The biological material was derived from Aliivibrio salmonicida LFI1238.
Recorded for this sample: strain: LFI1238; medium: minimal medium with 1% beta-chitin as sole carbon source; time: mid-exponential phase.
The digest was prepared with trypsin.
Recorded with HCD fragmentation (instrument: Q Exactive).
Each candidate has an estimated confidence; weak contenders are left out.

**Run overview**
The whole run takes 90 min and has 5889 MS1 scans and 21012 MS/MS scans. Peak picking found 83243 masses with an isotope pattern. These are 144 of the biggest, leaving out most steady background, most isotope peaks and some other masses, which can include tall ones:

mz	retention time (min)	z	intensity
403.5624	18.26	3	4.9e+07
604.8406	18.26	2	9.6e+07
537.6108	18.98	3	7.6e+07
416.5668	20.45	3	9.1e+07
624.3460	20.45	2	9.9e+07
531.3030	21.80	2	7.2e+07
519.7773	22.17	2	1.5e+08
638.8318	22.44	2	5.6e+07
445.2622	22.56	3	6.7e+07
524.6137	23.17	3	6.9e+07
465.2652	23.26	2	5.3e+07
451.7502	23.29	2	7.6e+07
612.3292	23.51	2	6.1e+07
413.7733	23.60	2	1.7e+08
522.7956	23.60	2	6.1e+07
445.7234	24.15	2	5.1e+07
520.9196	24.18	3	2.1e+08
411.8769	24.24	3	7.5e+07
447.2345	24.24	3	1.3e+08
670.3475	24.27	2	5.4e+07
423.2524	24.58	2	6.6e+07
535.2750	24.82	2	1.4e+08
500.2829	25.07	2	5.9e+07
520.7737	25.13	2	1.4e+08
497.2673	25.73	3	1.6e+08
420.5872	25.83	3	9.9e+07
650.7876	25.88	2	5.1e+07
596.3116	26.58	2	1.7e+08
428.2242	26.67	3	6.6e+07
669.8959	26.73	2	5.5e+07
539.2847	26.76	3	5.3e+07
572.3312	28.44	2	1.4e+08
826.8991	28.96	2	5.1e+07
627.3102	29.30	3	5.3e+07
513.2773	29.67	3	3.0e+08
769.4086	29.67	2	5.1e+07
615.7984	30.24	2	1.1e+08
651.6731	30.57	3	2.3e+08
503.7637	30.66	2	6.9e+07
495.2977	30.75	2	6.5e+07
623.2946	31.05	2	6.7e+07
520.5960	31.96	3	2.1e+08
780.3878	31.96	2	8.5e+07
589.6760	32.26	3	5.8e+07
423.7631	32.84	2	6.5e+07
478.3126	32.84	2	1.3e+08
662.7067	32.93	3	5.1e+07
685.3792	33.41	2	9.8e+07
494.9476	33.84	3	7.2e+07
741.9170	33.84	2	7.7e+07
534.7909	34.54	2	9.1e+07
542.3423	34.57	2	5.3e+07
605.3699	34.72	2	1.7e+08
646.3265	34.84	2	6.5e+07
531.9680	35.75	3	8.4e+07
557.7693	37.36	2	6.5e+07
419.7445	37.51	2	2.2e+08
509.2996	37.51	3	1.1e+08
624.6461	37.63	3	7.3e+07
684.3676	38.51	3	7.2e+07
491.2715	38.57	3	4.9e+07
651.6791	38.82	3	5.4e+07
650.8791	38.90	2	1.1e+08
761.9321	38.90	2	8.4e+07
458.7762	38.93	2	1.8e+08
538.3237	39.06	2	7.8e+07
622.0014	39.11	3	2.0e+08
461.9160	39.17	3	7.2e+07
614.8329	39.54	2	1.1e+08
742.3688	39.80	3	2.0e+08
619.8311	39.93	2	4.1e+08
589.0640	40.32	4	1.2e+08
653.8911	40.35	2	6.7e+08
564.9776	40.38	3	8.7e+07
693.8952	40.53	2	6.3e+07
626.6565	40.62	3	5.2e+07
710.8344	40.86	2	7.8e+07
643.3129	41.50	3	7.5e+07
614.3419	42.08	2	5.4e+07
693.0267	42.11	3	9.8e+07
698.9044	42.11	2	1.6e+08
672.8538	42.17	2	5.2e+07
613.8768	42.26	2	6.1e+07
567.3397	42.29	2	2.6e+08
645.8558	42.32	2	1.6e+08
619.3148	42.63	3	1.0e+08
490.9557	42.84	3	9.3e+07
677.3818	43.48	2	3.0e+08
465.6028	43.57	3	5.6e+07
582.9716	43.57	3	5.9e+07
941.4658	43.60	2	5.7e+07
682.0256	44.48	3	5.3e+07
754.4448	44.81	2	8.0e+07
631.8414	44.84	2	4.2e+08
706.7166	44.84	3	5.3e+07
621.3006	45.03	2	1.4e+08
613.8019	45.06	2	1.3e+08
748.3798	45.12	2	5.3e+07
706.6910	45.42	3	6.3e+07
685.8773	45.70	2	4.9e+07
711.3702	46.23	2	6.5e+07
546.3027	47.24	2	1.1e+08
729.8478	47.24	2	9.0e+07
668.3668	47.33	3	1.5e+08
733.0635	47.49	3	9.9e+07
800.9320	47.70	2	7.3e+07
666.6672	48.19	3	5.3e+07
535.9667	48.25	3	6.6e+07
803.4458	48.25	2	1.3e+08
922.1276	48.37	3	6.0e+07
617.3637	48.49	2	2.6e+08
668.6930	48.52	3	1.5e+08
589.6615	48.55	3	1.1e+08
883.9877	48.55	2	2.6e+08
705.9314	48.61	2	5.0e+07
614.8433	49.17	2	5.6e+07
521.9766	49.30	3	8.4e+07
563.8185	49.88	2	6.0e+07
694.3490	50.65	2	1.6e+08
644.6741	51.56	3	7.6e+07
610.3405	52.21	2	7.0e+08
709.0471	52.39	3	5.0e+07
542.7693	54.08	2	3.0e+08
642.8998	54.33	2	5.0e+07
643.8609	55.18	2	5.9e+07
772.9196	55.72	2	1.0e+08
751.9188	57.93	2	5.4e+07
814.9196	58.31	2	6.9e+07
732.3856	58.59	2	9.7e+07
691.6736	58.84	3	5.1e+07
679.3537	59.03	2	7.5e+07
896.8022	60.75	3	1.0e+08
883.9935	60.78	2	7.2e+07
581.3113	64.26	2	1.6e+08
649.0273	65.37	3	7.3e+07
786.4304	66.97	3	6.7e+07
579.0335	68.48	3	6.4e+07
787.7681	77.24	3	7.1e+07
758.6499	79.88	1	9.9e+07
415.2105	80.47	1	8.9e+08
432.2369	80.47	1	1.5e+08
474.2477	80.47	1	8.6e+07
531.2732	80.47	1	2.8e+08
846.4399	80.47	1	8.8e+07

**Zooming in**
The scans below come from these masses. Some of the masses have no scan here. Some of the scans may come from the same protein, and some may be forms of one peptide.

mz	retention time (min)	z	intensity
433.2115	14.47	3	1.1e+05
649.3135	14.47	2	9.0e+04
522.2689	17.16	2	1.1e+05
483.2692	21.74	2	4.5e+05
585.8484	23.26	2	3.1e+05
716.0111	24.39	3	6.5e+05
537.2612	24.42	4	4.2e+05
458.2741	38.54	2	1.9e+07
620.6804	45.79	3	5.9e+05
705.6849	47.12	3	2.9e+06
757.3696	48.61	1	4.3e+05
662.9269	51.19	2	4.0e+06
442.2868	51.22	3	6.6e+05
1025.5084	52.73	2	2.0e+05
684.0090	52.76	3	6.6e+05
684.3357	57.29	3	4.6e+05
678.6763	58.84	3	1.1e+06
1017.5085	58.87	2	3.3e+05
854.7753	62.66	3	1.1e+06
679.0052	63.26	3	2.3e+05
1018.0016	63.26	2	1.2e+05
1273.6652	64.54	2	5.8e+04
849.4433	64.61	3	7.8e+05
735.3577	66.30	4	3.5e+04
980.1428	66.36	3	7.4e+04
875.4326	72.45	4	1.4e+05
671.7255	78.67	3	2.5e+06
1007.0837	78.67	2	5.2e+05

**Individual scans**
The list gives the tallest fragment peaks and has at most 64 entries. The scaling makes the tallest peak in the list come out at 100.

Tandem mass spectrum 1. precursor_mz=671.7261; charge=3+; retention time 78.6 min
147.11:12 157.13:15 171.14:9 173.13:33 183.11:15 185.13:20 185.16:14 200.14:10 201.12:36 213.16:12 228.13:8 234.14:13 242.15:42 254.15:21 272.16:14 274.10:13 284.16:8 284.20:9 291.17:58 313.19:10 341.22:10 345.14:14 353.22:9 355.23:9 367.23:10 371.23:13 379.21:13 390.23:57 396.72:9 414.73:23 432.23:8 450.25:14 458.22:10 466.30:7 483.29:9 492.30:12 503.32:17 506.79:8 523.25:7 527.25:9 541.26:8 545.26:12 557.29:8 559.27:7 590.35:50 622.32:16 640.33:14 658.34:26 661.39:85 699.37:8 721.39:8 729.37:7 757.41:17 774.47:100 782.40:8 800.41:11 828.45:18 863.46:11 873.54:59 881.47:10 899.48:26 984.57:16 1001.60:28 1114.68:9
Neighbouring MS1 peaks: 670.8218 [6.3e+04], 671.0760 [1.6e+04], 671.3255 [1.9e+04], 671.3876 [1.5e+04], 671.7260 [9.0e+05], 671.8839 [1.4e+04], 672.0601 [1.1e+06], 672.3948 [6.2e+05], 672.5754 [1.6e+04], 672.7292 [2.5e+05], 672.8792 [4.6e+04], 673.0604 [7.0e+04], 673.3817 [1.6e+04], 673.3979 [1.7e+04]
Interpreted peaks: 147.11 [y1]; 234.14 [y2]; 291.17 [y3]; 390.23 [y4]; 503.32 [y5]; 590.35 [y6]; 661.39 [y7]; 774.47 [y8]; 873.54 [y9]; 1001.60 [y10]; 1114.68 [y11]; 201.12 [b2]; 545.26 [b6]; 658.34 [b7]; 757.41 [b8]; 828.45 [b9]; 899.48 [b10]; 984.57 [y10-NH3]; 492.30 [y10-H2O 2+]; 183.11 [b2-H2O]; 284.16 [b3-H2O]; 527.25 [b6-H2O]; 640.33 [b7-H2O]; 881.47 [b10-H2O]; 173.13 [a2]; 157.13 [int. AI-CO]; 185.13 [int. AI]; 185.16 [int. IV-CO]; 200.14 [int. QV-CO]; 213.16 [int. IV]; 228.13 [int. QV]; 242.15 [int. LQ]; 254.15 [int. IAS-H2O]; 272.16 [int. IAS]; 274.10 [int. TGD]; 284.20 [int. AIV]; 313.19 [int. ALQ]; 341.22 [int. LQV]; 345.14 [int. TGDA]; 355.23 [int. AIVA]; 371.23 [int. VIAS]
ID: VTTGDAIVAALQVIASIVGSK
ID confidence: confident

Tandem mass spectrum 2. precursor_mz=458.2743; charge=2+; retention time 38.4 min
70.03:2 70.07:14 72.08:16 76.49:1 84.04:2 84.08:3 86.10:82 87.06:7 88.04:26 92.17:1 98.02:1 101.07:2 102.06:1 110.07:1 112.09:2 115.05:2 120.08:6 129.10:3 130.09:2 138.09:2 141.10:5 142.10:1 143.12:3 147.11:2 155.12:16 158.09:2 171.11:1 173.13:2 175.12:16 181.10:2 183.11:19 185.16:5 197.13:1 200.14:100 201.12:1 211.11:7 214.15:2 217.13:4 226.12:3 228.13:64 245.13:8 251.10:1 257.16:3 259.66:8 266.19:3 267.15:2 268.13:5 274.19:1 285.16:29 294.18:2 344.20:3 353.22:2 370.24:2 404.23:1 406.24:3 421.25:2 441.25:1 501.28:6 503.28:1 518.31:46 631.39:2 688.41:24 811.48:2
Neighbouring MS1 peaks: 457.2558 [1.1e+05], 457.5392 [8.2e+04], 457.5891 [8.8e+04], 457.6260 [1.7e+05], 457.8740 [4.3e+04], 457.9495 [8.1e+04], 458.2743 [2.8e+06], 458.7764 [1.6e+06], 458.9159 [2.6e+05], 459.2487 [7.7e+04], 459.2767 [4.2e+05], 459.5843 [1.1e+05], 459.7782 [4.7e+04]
Interpreted peaks: 175.12 [y1]; 274.19 [y2]; 421.25 [y3]; 518.31 [y4]; 259.66 [y4 2+]; 631.39 [y5]; 688.41 [y6]; 228.13 [b2]; 285.16 [b3]; 158.09 [y1-NH3]; 404.23 [y3-NH3]; 501.28 [y4-NH3]; 211.11 [b2-NH3]; 267.15 [b3-H2O]; 268.13 [b3-NH3]; 87.06 [a1]; 200.14 [a2]; 257.16 [a3]; 143.12 [int. LG-CO]; 171.11 [int. LG]; 217.13 [int. PF-CO]; 245.13 [int. PF]; 344.20 [int. PFV]; 70.07 [immonium P]; 72.08 [immonium V]; 86.10 [immonium L/I]; 112.09 [immonium R-NH3]; 120.08 [immonium F]
ID: NLGIPFVR
ID confidence: confident

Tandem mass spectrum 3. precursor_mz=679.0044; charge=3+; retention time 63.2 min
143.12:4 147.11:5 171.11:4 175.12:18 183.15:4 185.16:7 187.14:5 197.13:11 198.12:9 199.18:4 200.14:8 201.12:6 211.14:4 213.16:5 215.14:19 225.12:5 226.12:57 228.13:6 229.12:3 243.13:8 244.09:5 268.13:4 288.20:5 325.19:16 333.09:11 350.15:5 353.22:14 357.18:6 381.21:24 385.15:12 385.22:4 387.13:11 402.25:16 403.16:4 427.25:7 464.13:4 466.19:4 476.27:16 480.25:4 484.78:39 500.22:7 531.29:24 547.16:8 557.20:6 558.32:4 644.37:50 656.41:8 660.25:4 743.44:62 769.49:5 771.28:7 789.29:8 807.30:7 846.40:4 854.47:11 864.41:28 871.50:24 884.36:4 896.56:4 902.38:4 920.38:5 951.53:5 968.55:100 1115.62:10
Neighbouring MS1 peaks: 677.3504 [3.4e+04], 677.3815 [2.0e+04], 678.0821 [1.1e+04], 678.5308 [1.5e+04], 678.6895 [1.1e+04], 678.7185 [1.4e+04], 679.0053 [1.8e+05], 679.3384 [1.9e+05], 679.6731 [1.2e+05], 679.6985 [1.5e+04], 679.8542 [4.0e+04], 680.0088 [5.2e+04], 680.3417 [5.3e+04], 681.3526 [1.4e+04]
Interpreted peaks: 175.12 [y1]; 288.20 [y2]; 402.25 [y3]; 531.29 [y4]; 644.37 [y5]; 743.44 [y6]; 871.50 [y7]; 968.55 [y8]; 484.78 [y8 2+]; 1115.62 [y9]; 558.32 [y9 2+]; 243.13 [b2]; 403.16 [b3]; 807.30 [b7]; 920.38 [b8]; 385.22 [y3-NH3]; 854.47 [y7-NH3]; 427.25 [y7-H2O 2+]; 951.53 [y8-NH3]; 476.27 [y8-NH3 2+]; 225.12 [b2-H2O]; 385.15 [b3-H2O]; 557.20 [b5-H2O]; 789.29 [b7-H2O]; 902.38 [b8-H2O]; 215.14 [a2]; 185.16 [int. VL-CO]; 198.12 [int. PQ-CO]; 200.14 [int. QV-CO]; 213.16 [int. VL]; 226.12 [int. PQ]; 228.13 [int. QV]; 244.09 [int. EN]; 325.19 [int. PQV]; 333.09 [int. C[Carbamidomethyl]N[Deamidated]G]; 357.18 [int. LEN]; 464.13 [int. C[Carbamidomethyl]N[Deamidated]GM]
ID: ELC[Carbamidomethyl]N[Deamidated]GMTLFPQVLENIR
ID confidence: fairly confident

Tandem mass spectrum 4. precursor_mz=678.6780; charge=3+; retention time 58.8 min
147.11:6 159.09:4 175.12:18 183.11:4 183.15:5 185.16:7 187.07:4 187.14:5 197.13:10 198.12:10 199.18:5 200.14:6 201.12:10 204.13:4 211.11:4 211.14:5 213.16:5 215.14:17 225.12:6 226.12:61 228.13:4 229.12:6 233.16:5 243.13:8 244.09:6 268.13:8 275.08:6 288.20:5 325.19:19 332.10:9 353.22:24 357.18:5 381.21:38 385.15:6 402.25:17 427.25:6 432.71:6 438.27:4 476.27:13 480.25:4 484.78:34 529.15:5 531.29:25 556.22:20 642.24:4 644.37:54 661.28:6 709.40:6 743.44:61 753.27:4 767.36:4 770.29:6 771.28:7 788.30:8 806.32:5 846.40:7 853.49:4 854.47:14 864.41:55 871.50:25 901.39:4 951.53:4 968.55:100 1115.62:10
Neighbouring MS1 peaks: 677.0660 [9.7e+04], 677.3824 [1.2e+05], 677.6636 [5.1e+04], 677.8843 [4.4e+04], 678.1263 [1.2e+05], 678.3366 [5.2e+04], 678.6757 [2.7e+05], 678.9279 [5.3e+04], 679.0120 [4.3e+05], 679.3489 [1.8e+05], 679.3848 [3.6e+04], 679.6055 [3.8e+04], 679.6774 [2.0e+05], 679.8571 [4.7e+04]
Relative to scan 3, the neutral mass is about 0.98 Da lighter. Shared peaks include scan 3's y3, y4, y5, y6, y7, y8, y8 2+ and y9. Shifted by that mass: that scan's b7 to 806.32.
Interpreted peaks: 175.12 [y1]; 288.20 [y2]; 402.25 [y3]; 531.29 [y4]; 644.37 [y5]; 743.44 [y6]; 871.50 [y7]; 968.55 [y8]; 484.78 [y8 2+]; 1115.62 [y9]; 243.13 [b2]; 806.32 [b7]; 853.49 [y7-H2O]; 854.47 [y7-NH3]; 427.25 [y7-H2O 2+]; 951.53 [y8-NH3]; 476.27 [y8-NH3 2+]; 225.12 [b2-H2O]; 385.15 [b3-H2O]; 556.22 [b5-H2O]; 788.30 [b7-H2O]; 901.39 [b8-H2O]; 215.14 [a2]; 185.16 [int. VL-CO]; 198.12 [int. PQ-CO]; 200.14 [int. QV-CO]; 213.16 [int. VL]; 226.12 [int. PQ]; 228.13 [int. QV]; 244.09 [int. EN]; 275.08 [int. C[Carbamidomethyl]N]; 325.19 [int. PQV]; 332.10 [int. C[Carbamidomethyl]NG]; 357.18 [int. LEN]; 438.27 [int. PQVL]
ID: ELC[Carbamidomethyl]NGMTLFPQVLENIR
ID confidence: confident

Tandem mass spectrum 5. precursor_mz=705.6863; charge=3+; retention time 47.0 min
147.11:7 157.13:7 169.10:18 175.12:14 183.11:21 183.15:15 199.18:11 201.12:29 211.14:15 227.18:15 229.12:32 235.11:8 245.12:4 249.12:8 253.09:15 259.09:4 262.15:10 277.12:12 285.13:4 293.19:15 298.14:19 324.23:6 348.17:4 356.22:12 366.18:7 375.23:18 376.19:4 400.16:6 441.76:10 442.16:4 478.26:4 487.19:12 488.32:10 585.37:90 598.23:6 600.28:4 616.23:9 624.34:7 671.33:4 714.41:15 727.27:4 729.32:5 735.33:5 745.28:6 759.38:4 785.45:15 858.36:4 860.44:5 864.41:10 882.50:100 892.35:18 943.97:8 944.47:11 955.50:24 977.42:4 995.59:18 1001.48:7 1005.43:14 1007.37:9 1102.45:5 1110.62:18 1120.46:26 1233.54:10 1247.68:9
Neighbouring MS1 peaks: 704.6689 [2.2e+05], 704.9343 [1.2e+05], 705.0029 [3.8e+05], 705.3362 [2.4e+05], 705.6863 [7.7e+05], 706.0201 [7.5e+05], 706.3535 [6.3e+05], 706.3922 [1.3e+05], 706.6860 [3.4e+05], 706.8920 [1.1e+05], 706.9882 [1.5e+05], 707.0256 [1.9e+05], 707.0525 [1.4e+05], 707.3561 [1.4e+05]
Interpreted peaks: 175.12 [y1]; 262.15 [y2]; 375.23 [y3]; 488.32 [y4]; 585.37 [y5]; 293.19 [y5 2+]; 714.41 [y6]; 785.45 [y7]; 882.50 [y8]; 441.76 [y8 2+]; 995.59 [y9]; 1110.62 [y10]; 1247.68 [y11]; 624.34 [y11 2+]; 943.97 [y16 2+]; 1001.48 [y17 2+]; 229.12 [b2]; 376.19 [b3]; 1005.43 [b8]; 1120.46 [b9]; 1233.54 [b10]; 245.12 [y2-NH3]; 1102.45 [b9-H2O]; 201.12 [a2]; 169.10 [int. PA]; 183.15 [int. IP-CO]; 199.18 [int. II-CO]; 211.14 [int. IP]; 227.18 [int. II]; 235.11 [int. SF]; 249.12 [int. FE-CO]; 253.09 [int. HD]; 259.09 [int. EE]; 277.12 [int. FE]; 285.13 [int. FH]; 298.14 [int. PAE]; 324.23 [int. PII]; 366.18 [int. HDI]; 400.16 [int. FHD]; 487.19 [int. SFHD]; 944.47 [y16 2+ iso1]
ID: LDFEESFHDIPAEPIISR
ID confidence: confident

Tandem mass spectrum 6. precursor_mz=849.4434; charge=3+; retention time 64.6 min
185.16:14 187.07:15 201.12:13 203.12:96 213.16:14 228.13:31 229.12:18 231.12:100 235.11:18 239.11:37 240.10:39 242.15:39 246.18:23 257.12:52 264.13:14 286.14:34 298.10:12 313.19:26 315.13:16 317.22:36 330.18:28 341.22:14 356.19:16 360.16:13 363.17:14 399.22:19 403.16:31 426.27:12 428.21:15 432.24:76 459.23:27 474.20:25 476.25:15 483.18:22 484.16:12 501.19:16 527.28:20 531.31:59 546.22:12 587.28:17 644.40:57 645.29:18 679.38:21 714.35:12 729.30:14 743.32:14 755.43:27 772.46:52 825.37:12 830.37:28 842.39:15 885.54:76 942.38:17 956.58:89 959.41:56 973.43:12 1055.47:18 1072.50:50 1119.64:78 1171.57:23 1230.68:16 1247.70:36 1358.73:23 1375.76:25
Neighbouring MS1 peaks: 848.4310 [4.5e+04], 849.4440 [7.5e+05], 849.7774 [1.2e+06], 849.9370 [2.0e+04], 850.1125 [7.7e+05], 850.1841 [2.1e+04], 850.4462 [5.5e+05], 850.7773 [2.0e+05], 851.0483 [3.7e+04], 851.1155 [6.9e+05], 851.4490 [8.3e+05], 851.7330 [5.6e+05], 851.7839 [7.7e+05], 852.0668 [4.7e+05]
Interpreted peaks: 246.18 [y2]; 317.22 [y3]; 432.24 [y4]; 531.31 [y5]; 644.40 [y6]; 772.46 [y7]; 885.54 [y8]; 956.58 [y9]; 1119.64 [y10]; 1247.70 [y11]; 1375.76 [y12]; 231.12 [b2]; 330.18 [b3]; 459.23 [b4]; 645.29 [b6]; 830.37 [b8]; 959.41 [b9]; 1072.50 [b10]; 1171.57 [b11]; 755.43 [y7-NH3]; 1230.68 [y11-NH3]; 1358.73 [y12-NH3]; 679.38 [y12-H2O 2+]; 942.38 [b9-NH3]; 1055.47 [b10-NH3]; 203.12 [a2]; 185.16 [int. LV-CO]; 187.07 [int. EG]; 201.12 [int. VE-CO]; 213.16 [int. LV]; 228.13 [int. VQ]; 229.12 [int. VE]; 235.11 [int. YA]; 242.15 [int. LQ]; 257.12 [int. QQ]; 286.14 [int. VEG]; 313.19 [int. ALQ]; 315.13 [int. ENA]; 341.22 [int. LVQ]; 356.19 [int. VQQ]; 360.16 [int. MVE]; 363.17 [int. QYA]; 399.22 [int. IVDA]; 426.27 [int. ALQI]; 428.21 [int. NAEL]; 476.25 [int. QYAL]
ID: VMVEGENAELVQQYALQIVDAVK
ID confidence: confident

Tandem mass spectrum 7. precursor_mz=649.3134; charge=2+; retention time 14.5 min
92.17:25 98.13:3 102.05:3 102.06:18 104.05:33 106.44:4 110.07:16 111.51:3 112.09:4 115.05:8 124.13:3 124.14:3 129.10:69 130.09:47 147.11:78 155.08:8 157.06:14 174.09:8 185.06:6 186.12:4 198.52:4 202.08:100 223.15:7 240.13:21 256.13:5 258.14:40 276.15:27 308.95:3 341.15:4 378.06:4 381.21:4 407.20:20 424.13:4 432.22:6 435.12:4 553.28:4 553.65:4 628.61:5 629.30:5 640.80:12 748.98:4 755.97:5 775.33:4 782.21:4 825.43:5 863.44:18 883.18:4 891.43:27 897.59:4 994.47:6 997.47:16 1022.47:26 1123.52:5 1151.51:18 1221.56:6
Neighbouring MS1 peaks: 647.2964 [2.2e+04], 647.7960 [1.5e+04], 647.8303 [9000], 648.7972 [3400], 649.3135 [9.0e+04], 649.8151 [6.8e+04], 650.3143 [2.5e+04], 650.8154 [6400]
Interpreted peaks: 147.11 [y1]; 276.15 [y2]; 407.20 [y3]; 825.43 [y6]; 997.47 [y8]; 202.08 [b2]; 629.30 [b6]; 891.43 [b8]; 1022.47 [b9]; 1151.51 [b10]; 129.10 [y1-H2O]; 130.09 [y1-NH3]; 258.14 [y2-H2O]; 185.06 [b2-NH3]; 341.15 [b4-NH3]; 775.33 [b7-NH3]; 174.09 [a2]; 863.44 [a8]; 994.47 [a9]; 1123.52 [a10]; 640.80 [precursor-NH3 2+]; 102.06 [immonium E]; 104.05 [immonium M]; 112.09 [immonium R-NH3]
ID: SNVGDRYVMEK
ID confidence: confident

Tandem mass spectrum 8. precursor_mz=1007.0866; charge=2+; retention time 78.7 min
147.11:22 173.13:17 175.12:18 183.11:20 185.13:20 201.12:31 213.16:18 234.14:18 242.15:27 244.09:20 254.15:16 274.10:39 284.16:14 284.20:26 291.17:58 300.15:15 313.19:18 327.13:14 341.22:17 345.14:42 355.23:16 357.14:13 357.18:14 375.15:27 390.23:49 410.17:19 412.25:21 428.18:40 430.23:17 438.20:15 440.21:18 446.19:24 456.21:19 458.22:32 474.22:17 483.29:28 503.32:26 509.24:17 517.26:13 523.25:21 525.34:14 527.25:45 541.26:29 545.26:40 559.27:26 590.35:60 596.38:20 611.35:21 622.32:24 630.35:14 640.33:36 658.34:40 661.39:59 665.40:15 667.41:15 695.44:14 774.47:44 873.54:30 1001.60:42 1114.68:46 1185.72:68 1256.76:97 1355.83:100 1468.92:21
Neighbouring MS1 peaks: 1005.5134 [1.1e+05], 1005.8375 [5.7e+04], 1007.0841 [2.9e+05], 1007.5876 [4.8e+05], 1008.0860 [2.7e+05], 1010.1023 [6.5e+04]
Same neutral mass as scan 1, at another charge and at about the same time. Shared peaks include scan 1's y4, y5, y6, y7, y8, y9, y10 and y11.
Interpreted peaks: 147.11 [y1]; 234.14 [y2]; 291.17 [y3]; 390.23 [y4]; 503.32 [y5]; 590.35 [y6]; 661.39 [y7]; 774.47 [y8]; 873.54 [y9]; 1001.60 [y10]; 1114.68 [y11]; 1185.72 [y12]; 1256.76 [y13]; 1355.83 [y14]; 1468.92 [y15]; 201.12 [b2]; 474.22 [b5]; 545.26 [b6]; 658.34 [b7]; 183.11 [b2-H2O]; 284.16 [b3-H2O]; 456.21 [b5-H2O]; 527.25 [b6-H2O]; 640.33 [b7-H2O]; 173.13 [a2]; 517.26 [a6]; 630.35 [a7]; 185.13 [int. AI]; 213.16 [int. IV]; 242.15 [int. LQ]; 244.09 [int. GDA]; 274.10 [int. TGD]; 284.20 [int. AIV]; 300.15 [int. DAI]; 313.19 [int. ALQ]; 341.22 [int. LQV]; 345.14 [int. TGDA]; 355.23 [int. AIVA]; 357.18 [int. GDAI]; 375.15 [int. TTGD]; 412.25 [int. ALQV]
ID: VTTGDAIVAALQVIASIVGSK
ID confidence: confident

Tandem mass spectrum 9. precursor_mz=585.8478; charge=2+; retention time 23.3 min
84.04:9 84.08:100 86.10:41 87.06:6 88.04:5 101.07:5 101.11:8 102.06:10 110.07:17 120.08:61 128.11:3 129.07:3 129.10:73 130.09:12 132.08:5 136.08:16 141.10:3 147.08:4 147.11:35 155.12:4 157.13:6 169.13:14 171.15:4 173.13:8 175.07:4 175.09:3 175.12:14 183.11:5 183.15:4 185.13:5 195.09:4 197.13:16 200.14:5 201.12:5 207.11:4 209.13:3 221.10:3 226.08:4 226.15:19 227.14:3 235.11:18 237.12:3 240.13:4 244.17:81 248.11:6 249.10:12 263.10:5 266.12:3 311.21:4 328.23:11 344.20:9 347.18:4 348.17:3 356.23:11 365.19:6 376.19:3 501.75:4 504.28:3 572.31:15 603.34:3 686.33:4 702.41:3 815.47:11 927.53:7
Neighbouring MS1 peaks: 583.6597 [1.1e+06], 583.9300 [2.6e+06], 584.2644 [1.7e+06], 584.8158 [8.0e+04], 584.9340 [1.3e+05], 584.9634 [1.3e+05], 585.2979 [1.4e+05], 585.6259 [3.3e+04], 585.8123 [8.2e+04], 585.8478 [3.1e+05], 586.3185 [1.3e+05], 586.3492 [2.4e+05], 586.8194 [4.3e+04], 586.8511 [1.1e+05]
Interpreted peaks: 147.11 [y1]; 244.17 [y2]; 815.47 [y7]; 200.14 [b2]; 356.23 [b4]; 927.53 [b9]; 129.10 [y1-H2O]; 130.09 [y1-NH3]; 226.15 [y2-H2O]; 227.14 [y2-NH3]; 183.11 [b2-NH3]; 240.13 [b3-NH3]; 504.28 [b10-NH3 2+]; 101.11 [a1]; 328.23 [a4]; 344.20 [int. PVF]; 376.19 [int. FID]; 572.31 [int. PVFID]; 84.08 [immonium K-NH3]; 86.10 [immonium L/I]; 88.04 [immonium D]; 120.08 [immonium F]
ID: KAGVPVFIDPK
ID confidence: fairly confident

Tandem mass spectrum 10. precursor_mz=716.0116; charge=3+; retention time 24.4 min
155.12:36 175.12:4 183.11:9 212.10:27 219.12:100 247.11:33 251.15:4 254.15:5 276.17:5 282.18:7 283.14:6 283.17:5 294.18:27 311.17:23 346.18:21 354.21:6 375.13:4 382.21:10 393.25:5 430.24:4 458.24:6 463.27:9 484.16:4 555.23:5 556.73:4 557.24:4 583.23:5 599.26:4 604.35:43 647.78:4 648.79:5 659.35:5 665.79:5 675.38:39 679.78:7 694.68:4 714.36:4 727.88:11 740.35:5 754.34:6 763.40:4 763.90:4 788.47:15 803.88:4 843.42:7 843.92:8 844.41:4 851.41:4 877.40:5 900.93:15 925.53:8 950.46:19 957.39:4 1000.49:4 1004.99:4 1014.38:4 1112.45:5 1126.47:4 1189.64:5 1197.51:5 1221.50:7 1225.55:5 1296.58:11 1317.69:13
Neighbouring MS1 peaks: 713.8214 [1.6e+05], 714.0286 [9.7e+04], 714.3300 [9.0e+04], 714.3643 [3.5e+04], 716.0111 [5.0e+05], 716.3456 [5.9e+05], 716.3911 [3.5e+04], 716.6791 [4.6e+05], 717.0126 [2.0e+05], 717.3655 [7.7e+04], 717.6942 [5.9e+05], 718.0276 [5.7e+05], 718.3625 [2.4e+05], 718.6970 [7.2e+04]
Interpreted peaks: 294.18 [y2]; 393.25 [y3]; 254.15 [y4 2+]; 604.35 [y5]; 675.38 [y6]; 788.47 [y7]; 925.53 [y8]; 463.27 [y8 2+]; 1189.64 [y10]; 1317.69 [y12]; 659.35 [y12 2+]; 727.88 [y13 2+]; 763.40 [y14 2+]; 843.42 [y15 2+]; 900.93 [y16 2+]; 950.46 [y17 2+]; 247.11 [b2]; 346.18 [b3]; 957.39 [b9]; 1221.50 [b11]; 679.78 [b12 2+]; 276.17 [y2-H2O]; 183.11 [b2-CH4SO]; 282.18 [b3-CH4SO]; 557.24 [b5-CH4SO]; 219.12 [a2]; 694.68 [precursor-CH4SO 3+]; 212.10 [int. PN]; 251.15 [int. HI]; 283.14 [int. APN]; 311.17 [int. PNV]; 375.13 [int. VDC[Carbamidomethyl]]; 382.21 [int. APNV]; 458.24 [int. PNVF]; 484.16 [int. DC[Carbamidomethyl]AH]; 763.90 [y14 2+ iso1]; 843.92 [y15 2+ iso1]
ID: M[Oxidation]VVDC[Carbamidomethyl]AHGATYHIAPNVFK
ID confidence: confident

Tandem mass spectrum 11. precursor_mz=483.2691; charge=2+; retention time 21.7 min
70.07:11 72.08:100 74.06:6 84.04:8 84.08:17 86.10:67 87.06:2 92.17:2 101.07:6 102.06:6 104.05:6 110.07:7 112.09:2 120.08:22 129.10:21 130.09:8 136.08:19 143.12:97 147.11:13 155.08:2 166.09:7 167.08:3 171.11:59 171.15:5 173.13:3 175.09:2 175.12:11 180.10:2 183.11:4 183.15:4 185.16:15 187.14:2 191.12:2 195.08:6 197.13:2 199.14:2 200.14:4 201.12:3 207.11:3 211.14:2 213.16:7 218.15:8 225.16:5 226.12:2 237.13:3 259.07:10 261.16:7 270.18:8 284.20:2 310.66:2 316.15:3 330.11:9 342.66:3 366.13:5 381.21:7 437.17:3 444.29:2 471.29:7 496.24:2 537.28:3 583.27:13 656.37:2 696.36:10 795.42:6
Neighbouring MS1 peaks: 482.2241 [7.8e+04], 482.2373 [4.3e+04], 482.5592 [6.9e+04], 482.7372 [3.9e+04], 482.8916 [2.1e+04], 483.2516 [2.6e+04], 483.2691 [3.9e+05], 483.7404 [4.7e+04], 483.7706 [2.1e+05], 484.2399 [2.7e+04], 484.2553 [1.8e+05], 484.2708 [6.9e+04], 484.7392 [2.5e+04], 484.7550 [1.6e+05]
Interpreted peaks: 147.11 [y1]; 218.15 [y2]; 381.21 [y3]; 496.24 [y4]; 583.27 [y5]; 696.36 [y6]; 795.42 [y7]; 171.11 [b2]; 270.18 [b3]; 129.10 [y1-H2O]; 130.09 [y1-NH3]; 200.14 [y2-H2O]; 201.12 [y2-NH3]; 143.12 [a2]; 171.15 [int. VV-CO]; 185.16 [int. VL-CO]; 199.14 [int. VV]; 213.16 [int. VL]; 316.15 [int. LSD]; 366.13 [int. SDY]; 437.17 [int. SDYA]; 72.08 [immonium V]; 84.08 [immonium K-NH3]; 86.10 [immonium L/I]; 136.08 [immonium Y]
ID: AVVLSDYAK
ID confidence: confident

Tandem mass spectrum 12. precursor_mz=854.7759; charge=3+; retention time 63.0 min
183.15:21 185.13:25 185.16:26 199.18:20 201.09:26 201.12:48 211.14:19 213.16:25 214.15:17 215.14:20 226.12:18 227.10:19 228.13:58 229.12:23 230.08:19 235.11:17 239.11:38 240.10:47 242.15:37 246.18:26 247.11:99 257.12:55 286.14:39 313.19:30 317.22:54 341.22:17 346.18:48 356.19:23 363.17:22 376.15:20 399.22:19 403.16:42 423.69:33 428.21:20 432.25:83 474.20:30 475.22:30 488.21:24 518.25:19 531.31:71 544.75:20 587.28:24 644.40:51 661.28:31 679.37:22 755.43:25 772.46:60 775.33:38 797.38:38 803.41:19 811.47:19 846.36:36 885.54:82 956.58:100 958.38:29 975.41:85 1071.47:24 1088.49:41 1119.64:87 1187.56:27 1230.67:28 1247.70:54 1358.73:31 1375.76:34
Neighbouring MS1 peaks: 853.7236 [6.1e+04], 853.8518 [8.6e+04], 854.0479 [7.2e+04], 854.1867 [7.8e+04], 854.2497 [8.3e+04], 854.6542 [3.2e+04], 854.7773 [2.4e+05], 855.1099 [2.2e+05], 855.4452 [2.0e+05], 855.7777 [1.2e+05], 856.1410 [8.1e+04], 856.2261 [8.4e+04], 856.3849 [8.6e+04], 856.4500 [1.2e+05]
Relative to scan 6, the neutral mass is about 16.00 Da heavier. Recurring here: scan 6's y5, y6, y7, y8, y9, y10, y11 and y12. Moved by the same mass: that scan's b2 to 247.11, b3 to 346.18, b4 to 475.22, b6 to 661.28, b8 to 846.36.
Interpreted peaks: 246.18 [y2]; 317.22 [y3]; 432.25 [y4]; 531.31 [y5]; 644.40 [y6]; 772.46 [y7]; 885.54 [y8]; 956.58 [y9]; 1119.64 [y10]; 1247.70 [y11]; 1375.76 [y12]; 247.11 [b2]; 346.18 [b3]; 475.22 [b4]; 661.28 [b6]; 775.33 [b7]; 846.36 [b8]; 975.41 [b9]; 1088.49 [b10]; 1187.56 [b11]; 755.43 [y7-NH3]; 1230.67 [y11-NH3]; 1358.73 [y12-NH3]; 679.37 [y12-H2O 2+]; 958.38 [b9-NH3]; 1071.47 [b10-NH3]; 185.13 [int. AL]; 185.16 [int. LV-CO]; 201.09 [int. AE]; 201.12 [int. VE-CO]; 213.16 [int. LV]; 214.15 [int. LQ-CO]; 228.13 [int. VQ]; 229.12 [int. VE]; 235.11 [int. YA]; 242.15 [int. LQ]; 257.12 [int. QQ]; 286.14 [int. VEG]; 313.19 [int. ALQ]; 341.22 [int. LVQ]; 356.19 [int. VQQ]; 363.17 [int. QYA]; 376.15 [int. M[Oxidation]VE]; 399.22 [int. IVDA]; 428.21 [int. NAEL]
ID: VM[Oxidation]VEGENAELVQQYALQIVDAVK
ID confidence: confident

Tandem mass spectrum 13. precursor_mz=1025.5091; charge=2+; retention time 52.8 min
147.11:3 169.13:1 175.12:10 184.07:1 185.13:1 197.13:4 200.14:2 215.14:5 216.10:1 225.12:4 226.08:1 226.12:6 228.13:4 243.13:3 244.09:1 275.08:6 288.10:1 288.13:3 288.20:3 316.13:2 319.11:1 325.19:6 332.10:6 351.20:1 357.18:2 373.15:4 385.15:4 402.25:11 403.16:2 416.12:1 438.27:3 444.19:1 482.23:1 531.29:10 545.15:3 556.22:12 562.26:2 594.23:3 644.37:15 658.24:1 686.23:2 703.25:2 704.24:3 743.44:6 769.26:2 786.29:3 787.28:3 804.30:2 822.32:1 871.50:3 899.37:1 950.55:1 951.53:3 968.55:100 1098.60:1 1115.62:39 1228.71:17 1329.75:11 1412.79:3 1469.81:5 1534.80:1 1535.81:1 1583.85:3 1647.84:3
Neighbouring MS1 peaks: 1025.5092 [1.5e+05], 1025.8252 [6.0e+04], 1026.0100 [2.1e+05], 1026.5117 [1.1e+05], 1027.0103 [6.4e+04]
Against scan 4, the neutral mass is about 15.99 Da heavier. Recurring here: that scan's y2, y3, y4, y5, y6, y7, y8 and y9. Moved by the same mass: scan 4's b7 to 822.32.
Interpreted peaks: 175.12 [y1]; 288.20 [y2]; 402.25 [y3]; 531.29 [y4]; 644.37 [y5]; 743.44 [y6]; 871.50 [y7]; 968.55 [y8]; 1115.62 [y9]; 1228.71 [y10]; 1329.75 [y11]; 1647.84 [y14]; 243.13 [b2]; 403.16 [b3]; 822.32 [b7]; 950.55 [y8-H2O]; 951.53 [y8-NH3]; 1098.60 [y9-NH3]; 1412.79 [y12-CH4SO]; 1469.81 [y13-CH4SO]; 1583.85 [y14-CH4SO]; 225.12 [b2-H2O]; 385.15 [b3-H2O]; 556.22 [b5-H2O]; 703.25 [b6-H2O]; 704.24 [b6-NH3]; 804.30 [b7-H2O]; 215.14 [a2]; 200.14 [int. QV-CO]; 216.10 [int. EN-CO]; 226.08 [int. EN-H2O]; 226.12 [int. PQ]; 228.13 [int. QV]; 244.09 [int. EN]; 275.08 [int. C[Carbamidomethyl]N]; 319.11 [int. NGM[Oxidation]]; 325.19 [int. PQV]; 332.10 [int. C[Carbamidomethyl]NG]; 357.18 [int. LEN]; 438.27 [int. PQVL]
ID: ELC[Carbamidomethyl]NGM[Oxidation]TLFPQVLENIR
ID confidence: confident

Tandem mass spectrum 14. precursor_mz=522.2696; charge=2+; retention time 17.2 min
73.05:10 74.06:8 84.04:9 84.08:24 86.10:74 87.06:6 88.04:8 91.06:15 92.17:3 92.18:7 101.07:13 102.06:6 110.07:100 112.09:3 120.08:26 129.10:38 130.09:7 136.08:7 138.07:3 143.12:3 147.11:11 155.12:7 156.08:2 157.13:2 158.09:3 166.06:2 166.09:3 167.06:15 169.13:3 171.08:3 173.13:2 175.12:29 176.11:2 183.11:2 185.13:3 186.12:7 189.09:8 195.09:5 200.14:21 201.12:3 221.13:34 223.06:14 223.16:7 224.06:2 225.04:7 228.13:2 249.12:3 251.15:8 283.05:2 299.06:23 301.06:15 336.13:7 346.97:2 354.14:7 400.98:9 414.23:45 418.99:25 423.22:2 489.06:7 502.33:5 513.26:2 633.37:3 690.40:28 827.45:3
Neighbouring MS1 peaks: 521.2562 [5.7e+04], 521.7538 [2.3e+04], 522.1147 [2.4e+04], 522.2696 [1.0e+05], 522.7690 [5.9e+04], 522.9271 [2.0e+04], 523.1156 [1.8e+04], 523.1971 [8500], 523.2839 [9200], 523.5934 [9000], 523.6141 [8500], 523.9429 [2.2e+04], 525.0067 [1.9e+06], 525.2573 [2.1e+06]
Interpreted peaks: 175.12 [y1]; 502.33 [y4]; 633.37 [y5]; 690.40 [y6]; 827.45 [y7]; 414.23 [y7 2+]; 354.14 [b3]; 158.09 [y1-NH3]; 336.13 [b3-H2O]; 189.09 [a2]; 513.26 [precursor-H2O 2+]; 195.09 [int. HG]; 74.06 [immonium T]; 84.04 [immonium E-H2O]; 86.10 [immonium L/I]; 102.06 [immonium E]; 110.07 [immonium H]; 112.09 [immonium R-NH3]
ID: SEHGMTLLR
ID confidence: confident

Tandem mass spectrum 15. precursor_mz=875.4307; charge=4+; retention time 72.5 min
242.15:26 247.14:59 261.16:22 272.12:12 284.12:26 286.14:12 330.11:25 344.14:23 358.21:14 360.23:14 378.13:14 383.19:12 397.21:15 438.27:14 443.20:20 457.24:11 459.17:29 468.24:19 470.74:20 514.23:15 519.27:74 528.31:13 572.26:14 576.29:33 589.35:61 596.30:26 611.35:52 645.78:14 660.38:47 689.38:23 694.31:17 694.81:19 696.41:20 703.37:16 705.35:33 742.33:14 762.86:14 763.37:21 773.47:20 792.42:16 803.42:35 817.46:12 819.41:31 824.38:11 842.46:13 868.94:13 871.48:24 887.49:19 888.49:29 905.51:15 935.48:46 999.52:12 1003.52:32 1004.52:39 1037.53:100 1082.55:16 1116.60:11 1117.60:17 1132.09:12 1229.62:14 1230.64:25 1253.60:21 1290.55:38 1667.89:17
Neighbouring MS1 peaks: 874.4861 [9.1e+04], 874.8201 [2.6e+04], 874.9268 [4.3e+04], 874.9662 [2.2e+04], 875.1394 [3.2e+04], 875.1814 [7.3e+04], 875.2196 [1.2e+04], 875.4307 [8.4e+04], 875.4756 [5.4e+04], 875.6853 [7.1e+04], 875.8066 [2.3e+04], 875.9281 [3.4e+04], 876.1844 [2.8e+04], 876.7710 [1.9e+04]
Interpreted peaks: none
ID: unassigned

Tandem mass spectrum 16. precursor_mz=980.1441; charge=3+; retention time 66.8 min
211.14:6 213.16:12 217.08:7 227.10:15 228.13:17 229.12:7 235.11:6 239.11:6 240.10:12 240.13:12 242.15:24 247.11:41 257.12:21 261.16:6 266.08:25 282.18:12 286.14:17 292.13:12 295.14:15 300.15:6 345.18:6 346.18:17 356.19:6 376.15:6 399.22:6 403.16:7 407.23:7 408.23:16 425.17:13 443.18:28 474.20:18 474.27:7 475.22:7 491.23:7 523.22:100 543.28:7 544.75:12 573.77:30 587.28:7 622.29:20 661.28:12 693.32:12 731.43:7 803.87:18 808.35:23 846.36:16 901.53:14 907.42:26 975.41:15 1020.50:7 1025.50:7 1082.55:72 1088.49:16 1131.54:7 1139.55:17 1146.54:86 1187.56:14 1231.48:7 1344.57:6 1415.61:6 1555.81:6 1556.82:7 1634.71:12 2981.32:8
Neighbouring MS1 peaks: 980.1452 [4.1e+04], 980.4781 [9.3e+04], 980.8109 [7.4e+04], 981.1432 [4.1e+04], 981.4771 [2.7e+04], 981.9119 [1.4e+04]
Relative to scan 12, this peptide measures about 376.10 Da heavier. Shared peaks include scan 12's b2, b3, b4, b6, b8, b9, b10 and b11. Shifted by that mass: scan 12's y2 to 622.29 (y5 here), y3 to 693.32 (y6 here), y4 to 808.35 (y7 here), y5 to 907.42 (y8 here), y6 to 1020.50 (y9 here).
Interpreted peaks: 266.08 [y2]; 523.22 [y4]; 622.29 [y5]; 693.32 [y6]; 808.35 [y7]; 907.42 [y8]; 1020.50 [y9]; 1082.55 [y19 2+]; 247.11 [b2]; 346.18 [b3]; 475.22 [b4]; 661.28 [b6]; 846.36 [b8]; 975.41 [b9]; 1088.49 [b10]; 1187.56 [b11]; 1131.54 [y10-NH3]; 282.18 [b3-CH4SO]; 213.16 [int. LV]; 217.08 [int. ES]; 228.13 [int. VQ]; 229.12 [int. VE]; 235.11 [int. YA]; 242.15 [int. LQ]; 257.12 [int. QQ]; 286.14 [int. VEG]; 292.13 [int. QY]; 345.18 [int. KES]; 356.19 [int. VQQ]; 376.15 [int. M[Oxidation]VE]; 399.22 [int. IVDA]; 491.23 [int. QQYA]
ID: VM[Oxidation]VEGENAELVQQYALQIVDAVKESC[Carbamidomethyl]
ID confidence: confident
Looks chimeric with: ANDDDEQTRADIAFAFQEAVADTLAIK (3+, m/z 980.14): 731.43 [y7]; 901.53 [y9]; 1231.48 [b11]; 1344.57 [b12]; 1415.61 [b13]

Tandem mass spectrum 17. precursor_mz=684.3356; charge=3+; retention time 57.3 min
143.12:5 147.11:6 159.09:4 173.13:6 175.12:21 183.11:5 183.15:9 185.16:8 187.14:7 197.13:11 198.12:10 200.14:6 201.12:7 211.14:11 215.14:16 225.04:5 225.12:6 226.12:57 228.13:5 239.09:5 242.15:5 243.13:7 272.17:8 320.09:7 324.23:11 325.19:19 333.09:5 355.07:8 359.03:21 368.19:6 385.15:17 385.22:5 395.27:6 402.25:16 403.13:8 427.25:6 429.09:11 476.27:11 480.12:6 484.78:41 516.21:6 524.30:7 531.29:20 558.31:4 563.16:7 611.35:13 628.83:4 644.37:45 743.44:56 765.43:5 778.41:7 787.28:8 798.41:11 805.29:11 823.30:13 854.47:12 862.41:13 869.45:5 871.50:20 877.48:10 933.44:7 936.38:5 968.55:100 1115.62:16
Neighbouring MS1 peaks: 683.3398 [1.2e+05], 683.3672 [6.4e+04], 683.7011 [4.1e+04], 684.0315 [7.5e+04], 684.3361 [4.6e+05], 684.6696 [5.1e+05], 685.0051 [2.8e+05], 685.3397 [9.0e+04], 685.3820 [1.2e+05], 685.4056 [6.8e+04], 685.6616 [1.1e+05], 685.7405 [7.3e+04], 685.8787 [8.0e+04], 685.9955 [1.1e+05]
Against scan 13, this peptide measures about 0.98 Da heavier. Recurring here: that scan's y1, y3, y4, y5, y6, y7, y8 and y9. Moved by the same mass: that scan's b7 to 823.30.
Interpreted peaks: 175.12 [y1]; 402.25 [y3]; 531.29 [y4]; 644.37 [y5]; 743.44 [y6]; 871.50 [y7]; 968.55 [y8]; 484.78 [y8 2+]; 1115.62 [y9]; 558.31 [y9 2+]; 243.13 [b2]; 823.30 [b7]; 936.38 [b8]; 385.22 [y3-NH3]; 854.47 [y7-NH3]; 427.25 [y7-H2O 2+]; 476.27 [y8-NH3 2+]; 225.12 [b2-H2O]; 385.15 [b3-H2O]; 805.29 [b7-H2O]; 215.14 [a2]; 198.12 [int. PQ-CO]; 200.14 [int. QV-CO]; 226.12 [int. PQ]; 228.13 [int. QV]; 320.09 [int. N[Deamidated]GM[Oxidation]]; 325.19 [int. PQV]; 333.09 [int. C[Carbamidomethyl]N[Deamidated]G]; 480.12 [int. C[Carbamidomethyl]N[Deamidated]GM[Oxidation]]
ID: ELC[Carbamidomethyl]N[Deamidated]GM[Oxidation]TLFPQVLENIR
ID confidence: fairly confident

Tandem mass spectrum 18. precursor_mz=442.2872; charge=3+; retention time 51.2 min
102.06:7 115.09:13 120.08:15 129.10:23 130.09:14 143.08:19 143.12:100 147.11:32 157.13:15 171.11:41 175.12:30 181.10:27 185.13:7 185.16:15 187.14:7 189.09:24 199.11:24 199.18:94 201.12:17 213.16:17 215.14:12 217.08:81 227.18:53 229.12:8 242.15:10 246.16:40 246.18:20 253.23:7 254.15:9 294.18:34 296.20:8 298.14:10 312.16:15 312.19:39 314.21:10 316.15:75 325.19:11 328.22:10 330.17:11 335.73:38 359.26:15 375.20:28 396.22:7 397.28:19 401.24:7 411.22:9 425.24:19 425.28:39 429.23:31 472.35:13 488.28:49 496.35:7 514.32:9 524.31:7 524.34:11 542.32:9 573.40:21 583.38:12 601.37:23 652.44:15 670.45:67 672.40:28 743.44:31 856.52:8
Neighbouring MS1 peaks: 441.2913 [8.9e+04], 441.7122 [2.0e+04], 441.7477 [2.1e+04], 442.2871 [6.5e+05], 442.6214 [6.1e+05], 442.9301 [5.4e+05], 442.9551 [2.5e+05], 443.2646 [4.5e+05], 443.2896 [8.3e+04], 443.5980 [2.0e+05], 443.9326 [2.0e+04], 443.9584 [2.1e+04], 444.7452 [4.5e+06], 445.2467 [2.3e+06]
Interpreted peaks: 147.11 [y1]; 246.18 [y2]; 359.26 [y3]; 472.35 [y4]; 573.40 [y5]; 670.45 [y6]; 335.73 [y6 2+]; 227.18 [b2]; 314.21 [b3]; 542.32 [b5]; 129.10 [y1-H2O]; 130.09 [y1-NH3]; 652.44 [y6-H2O]; 296.20 [b3-H2O]; 425.24 [b4-H2O]; 524.31 [b5-H2O]; 199.18 [a2]; 514.32 [a5]; 294.18 [int. LPT-H2O]; 298.14 [int. SEV-H2O]; 312.16 [int. ISE-H2O]; 312.19 [int. LPT]; 316.15 [int. SEV]; 328.22 [int. TLL]; 330.17 [int. ISE]; 425.28 [int. LPTL]; 429.23 [int. ISEV]; 524.34 [int. PTLLV]; 102.06 [immonium E]
ID: LISEVLPTLLVK
ID confidence: confident
Looks chimeric with: GIAAASLAAILEAR (3+, m/z 442.93): 171.11 [b2]; 175.12 [y1]; 242.15 [b3]; 246.16 [y2]; 375.20 [y3]; 488.28 [y4]; 601.37 [y5]; 672.40 [y6]; 743.44 [y7]; 856.52 [y8]

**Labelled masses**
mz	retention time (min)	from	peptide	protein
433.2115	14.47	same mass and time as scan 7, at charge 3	SNVGDRYVMEK	glmM
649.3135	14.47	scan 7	SNVGDRYVMEK	glmM
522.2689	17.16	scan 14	SEHGMTLLR	hldE
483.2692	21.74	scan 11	AVVLSDYAK	hldE
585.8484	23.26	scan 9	KAGVPVFIDPK	hldE
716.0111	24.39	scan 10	M[Oxidation]VVDC[Carbamidomethyl]AHGATYHIAPNVFK	glmM
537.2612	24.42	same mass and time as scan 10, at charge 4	M[Oxidation]VVDC[Carbamidomethyl]AHGATYHIAPNVFK	glmM
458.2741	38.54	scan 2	NLGIPFVR	glmM
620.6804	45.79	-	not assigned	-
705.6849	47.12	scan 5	LDFEESFHDIPAEPIISR	hldE
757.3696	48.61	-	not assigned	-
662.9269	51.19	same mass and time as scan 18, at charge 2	LISEVLPTLLVK	hldE
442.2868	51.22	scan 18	LISEVLPTLLVK	hldE
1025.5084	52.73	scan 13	ELC[Carbamidomethyl]NGM[Oxidation]TLFPQVLENIR	glmM
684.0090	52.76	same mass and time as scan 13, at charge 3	ELC[Carbamidomethyl]NGM[Oxidation]TLFPQVLENIR	glmM
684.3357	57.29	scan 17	ELC[Carbamidomethyl]N[Deamidated]GM[Oxidation]TLFPQVLENIR	glmM
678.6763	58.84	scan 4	ELC[Carbamidomethyl]NGMTLFPQVLENIR	glmM
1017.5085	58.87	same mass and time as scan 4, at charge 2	ELC[Carbamidomethyl]NGMTLFPQVLENIR	glmM
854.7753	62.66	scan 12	VM[Oxidation]VEGENAELVQQYALQIVDAVK	glmM
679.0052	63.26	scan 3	ELC[Carbamidomethyl]N[Deamidated]GMTLFPQVLENIR	glmM
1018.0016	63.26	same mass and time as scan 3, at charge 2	ELC[Carbamidomethyl]N[Deamidated]GMTLFPQVLENIR	glmM
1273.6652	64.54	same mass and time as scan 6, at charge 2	VMVEGENAELVQQYALQIVDAVK	glmM
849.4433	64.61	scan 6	VMVEGENAELVQQYALQIVDAVK	glmM
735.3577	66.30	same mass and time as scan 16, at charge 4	VM[Oxidation]VEGENAELVQQYALQIVDAVKESC[Carbamidomethyl]	glmM
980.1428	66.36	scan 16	VM[Oxidation]VEGENAELVQQYALQIVDAVKESC[Carbamidomethyl]	glmM
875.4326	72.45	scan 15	not assigned	-
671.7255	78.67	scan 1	VTTGDAIVAALQVIASIVGSK	glmM
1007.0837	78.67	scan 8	VTTGDAIVAALQVIASIVGSK	glmM

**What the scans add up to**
- Scans 1, 2, 3, 4, 6, 7, 8, 10, 12, 13, 16 and 17: 7 peptides of Phosphoglucosamine mutase (glmM, B6END8). These scans cover residues 177-195, 296-314, 336-356, 361-377 and 420-445 of its 445 residues.
- Scans 5, 9, 11, 14 and 18: 5 peptides of Bifunctional protein HldE (hldE, B6ELZ7). These scans cover residues 119-136, 146-154, 169-179, 233-241 and 420-431 of its 476 residues.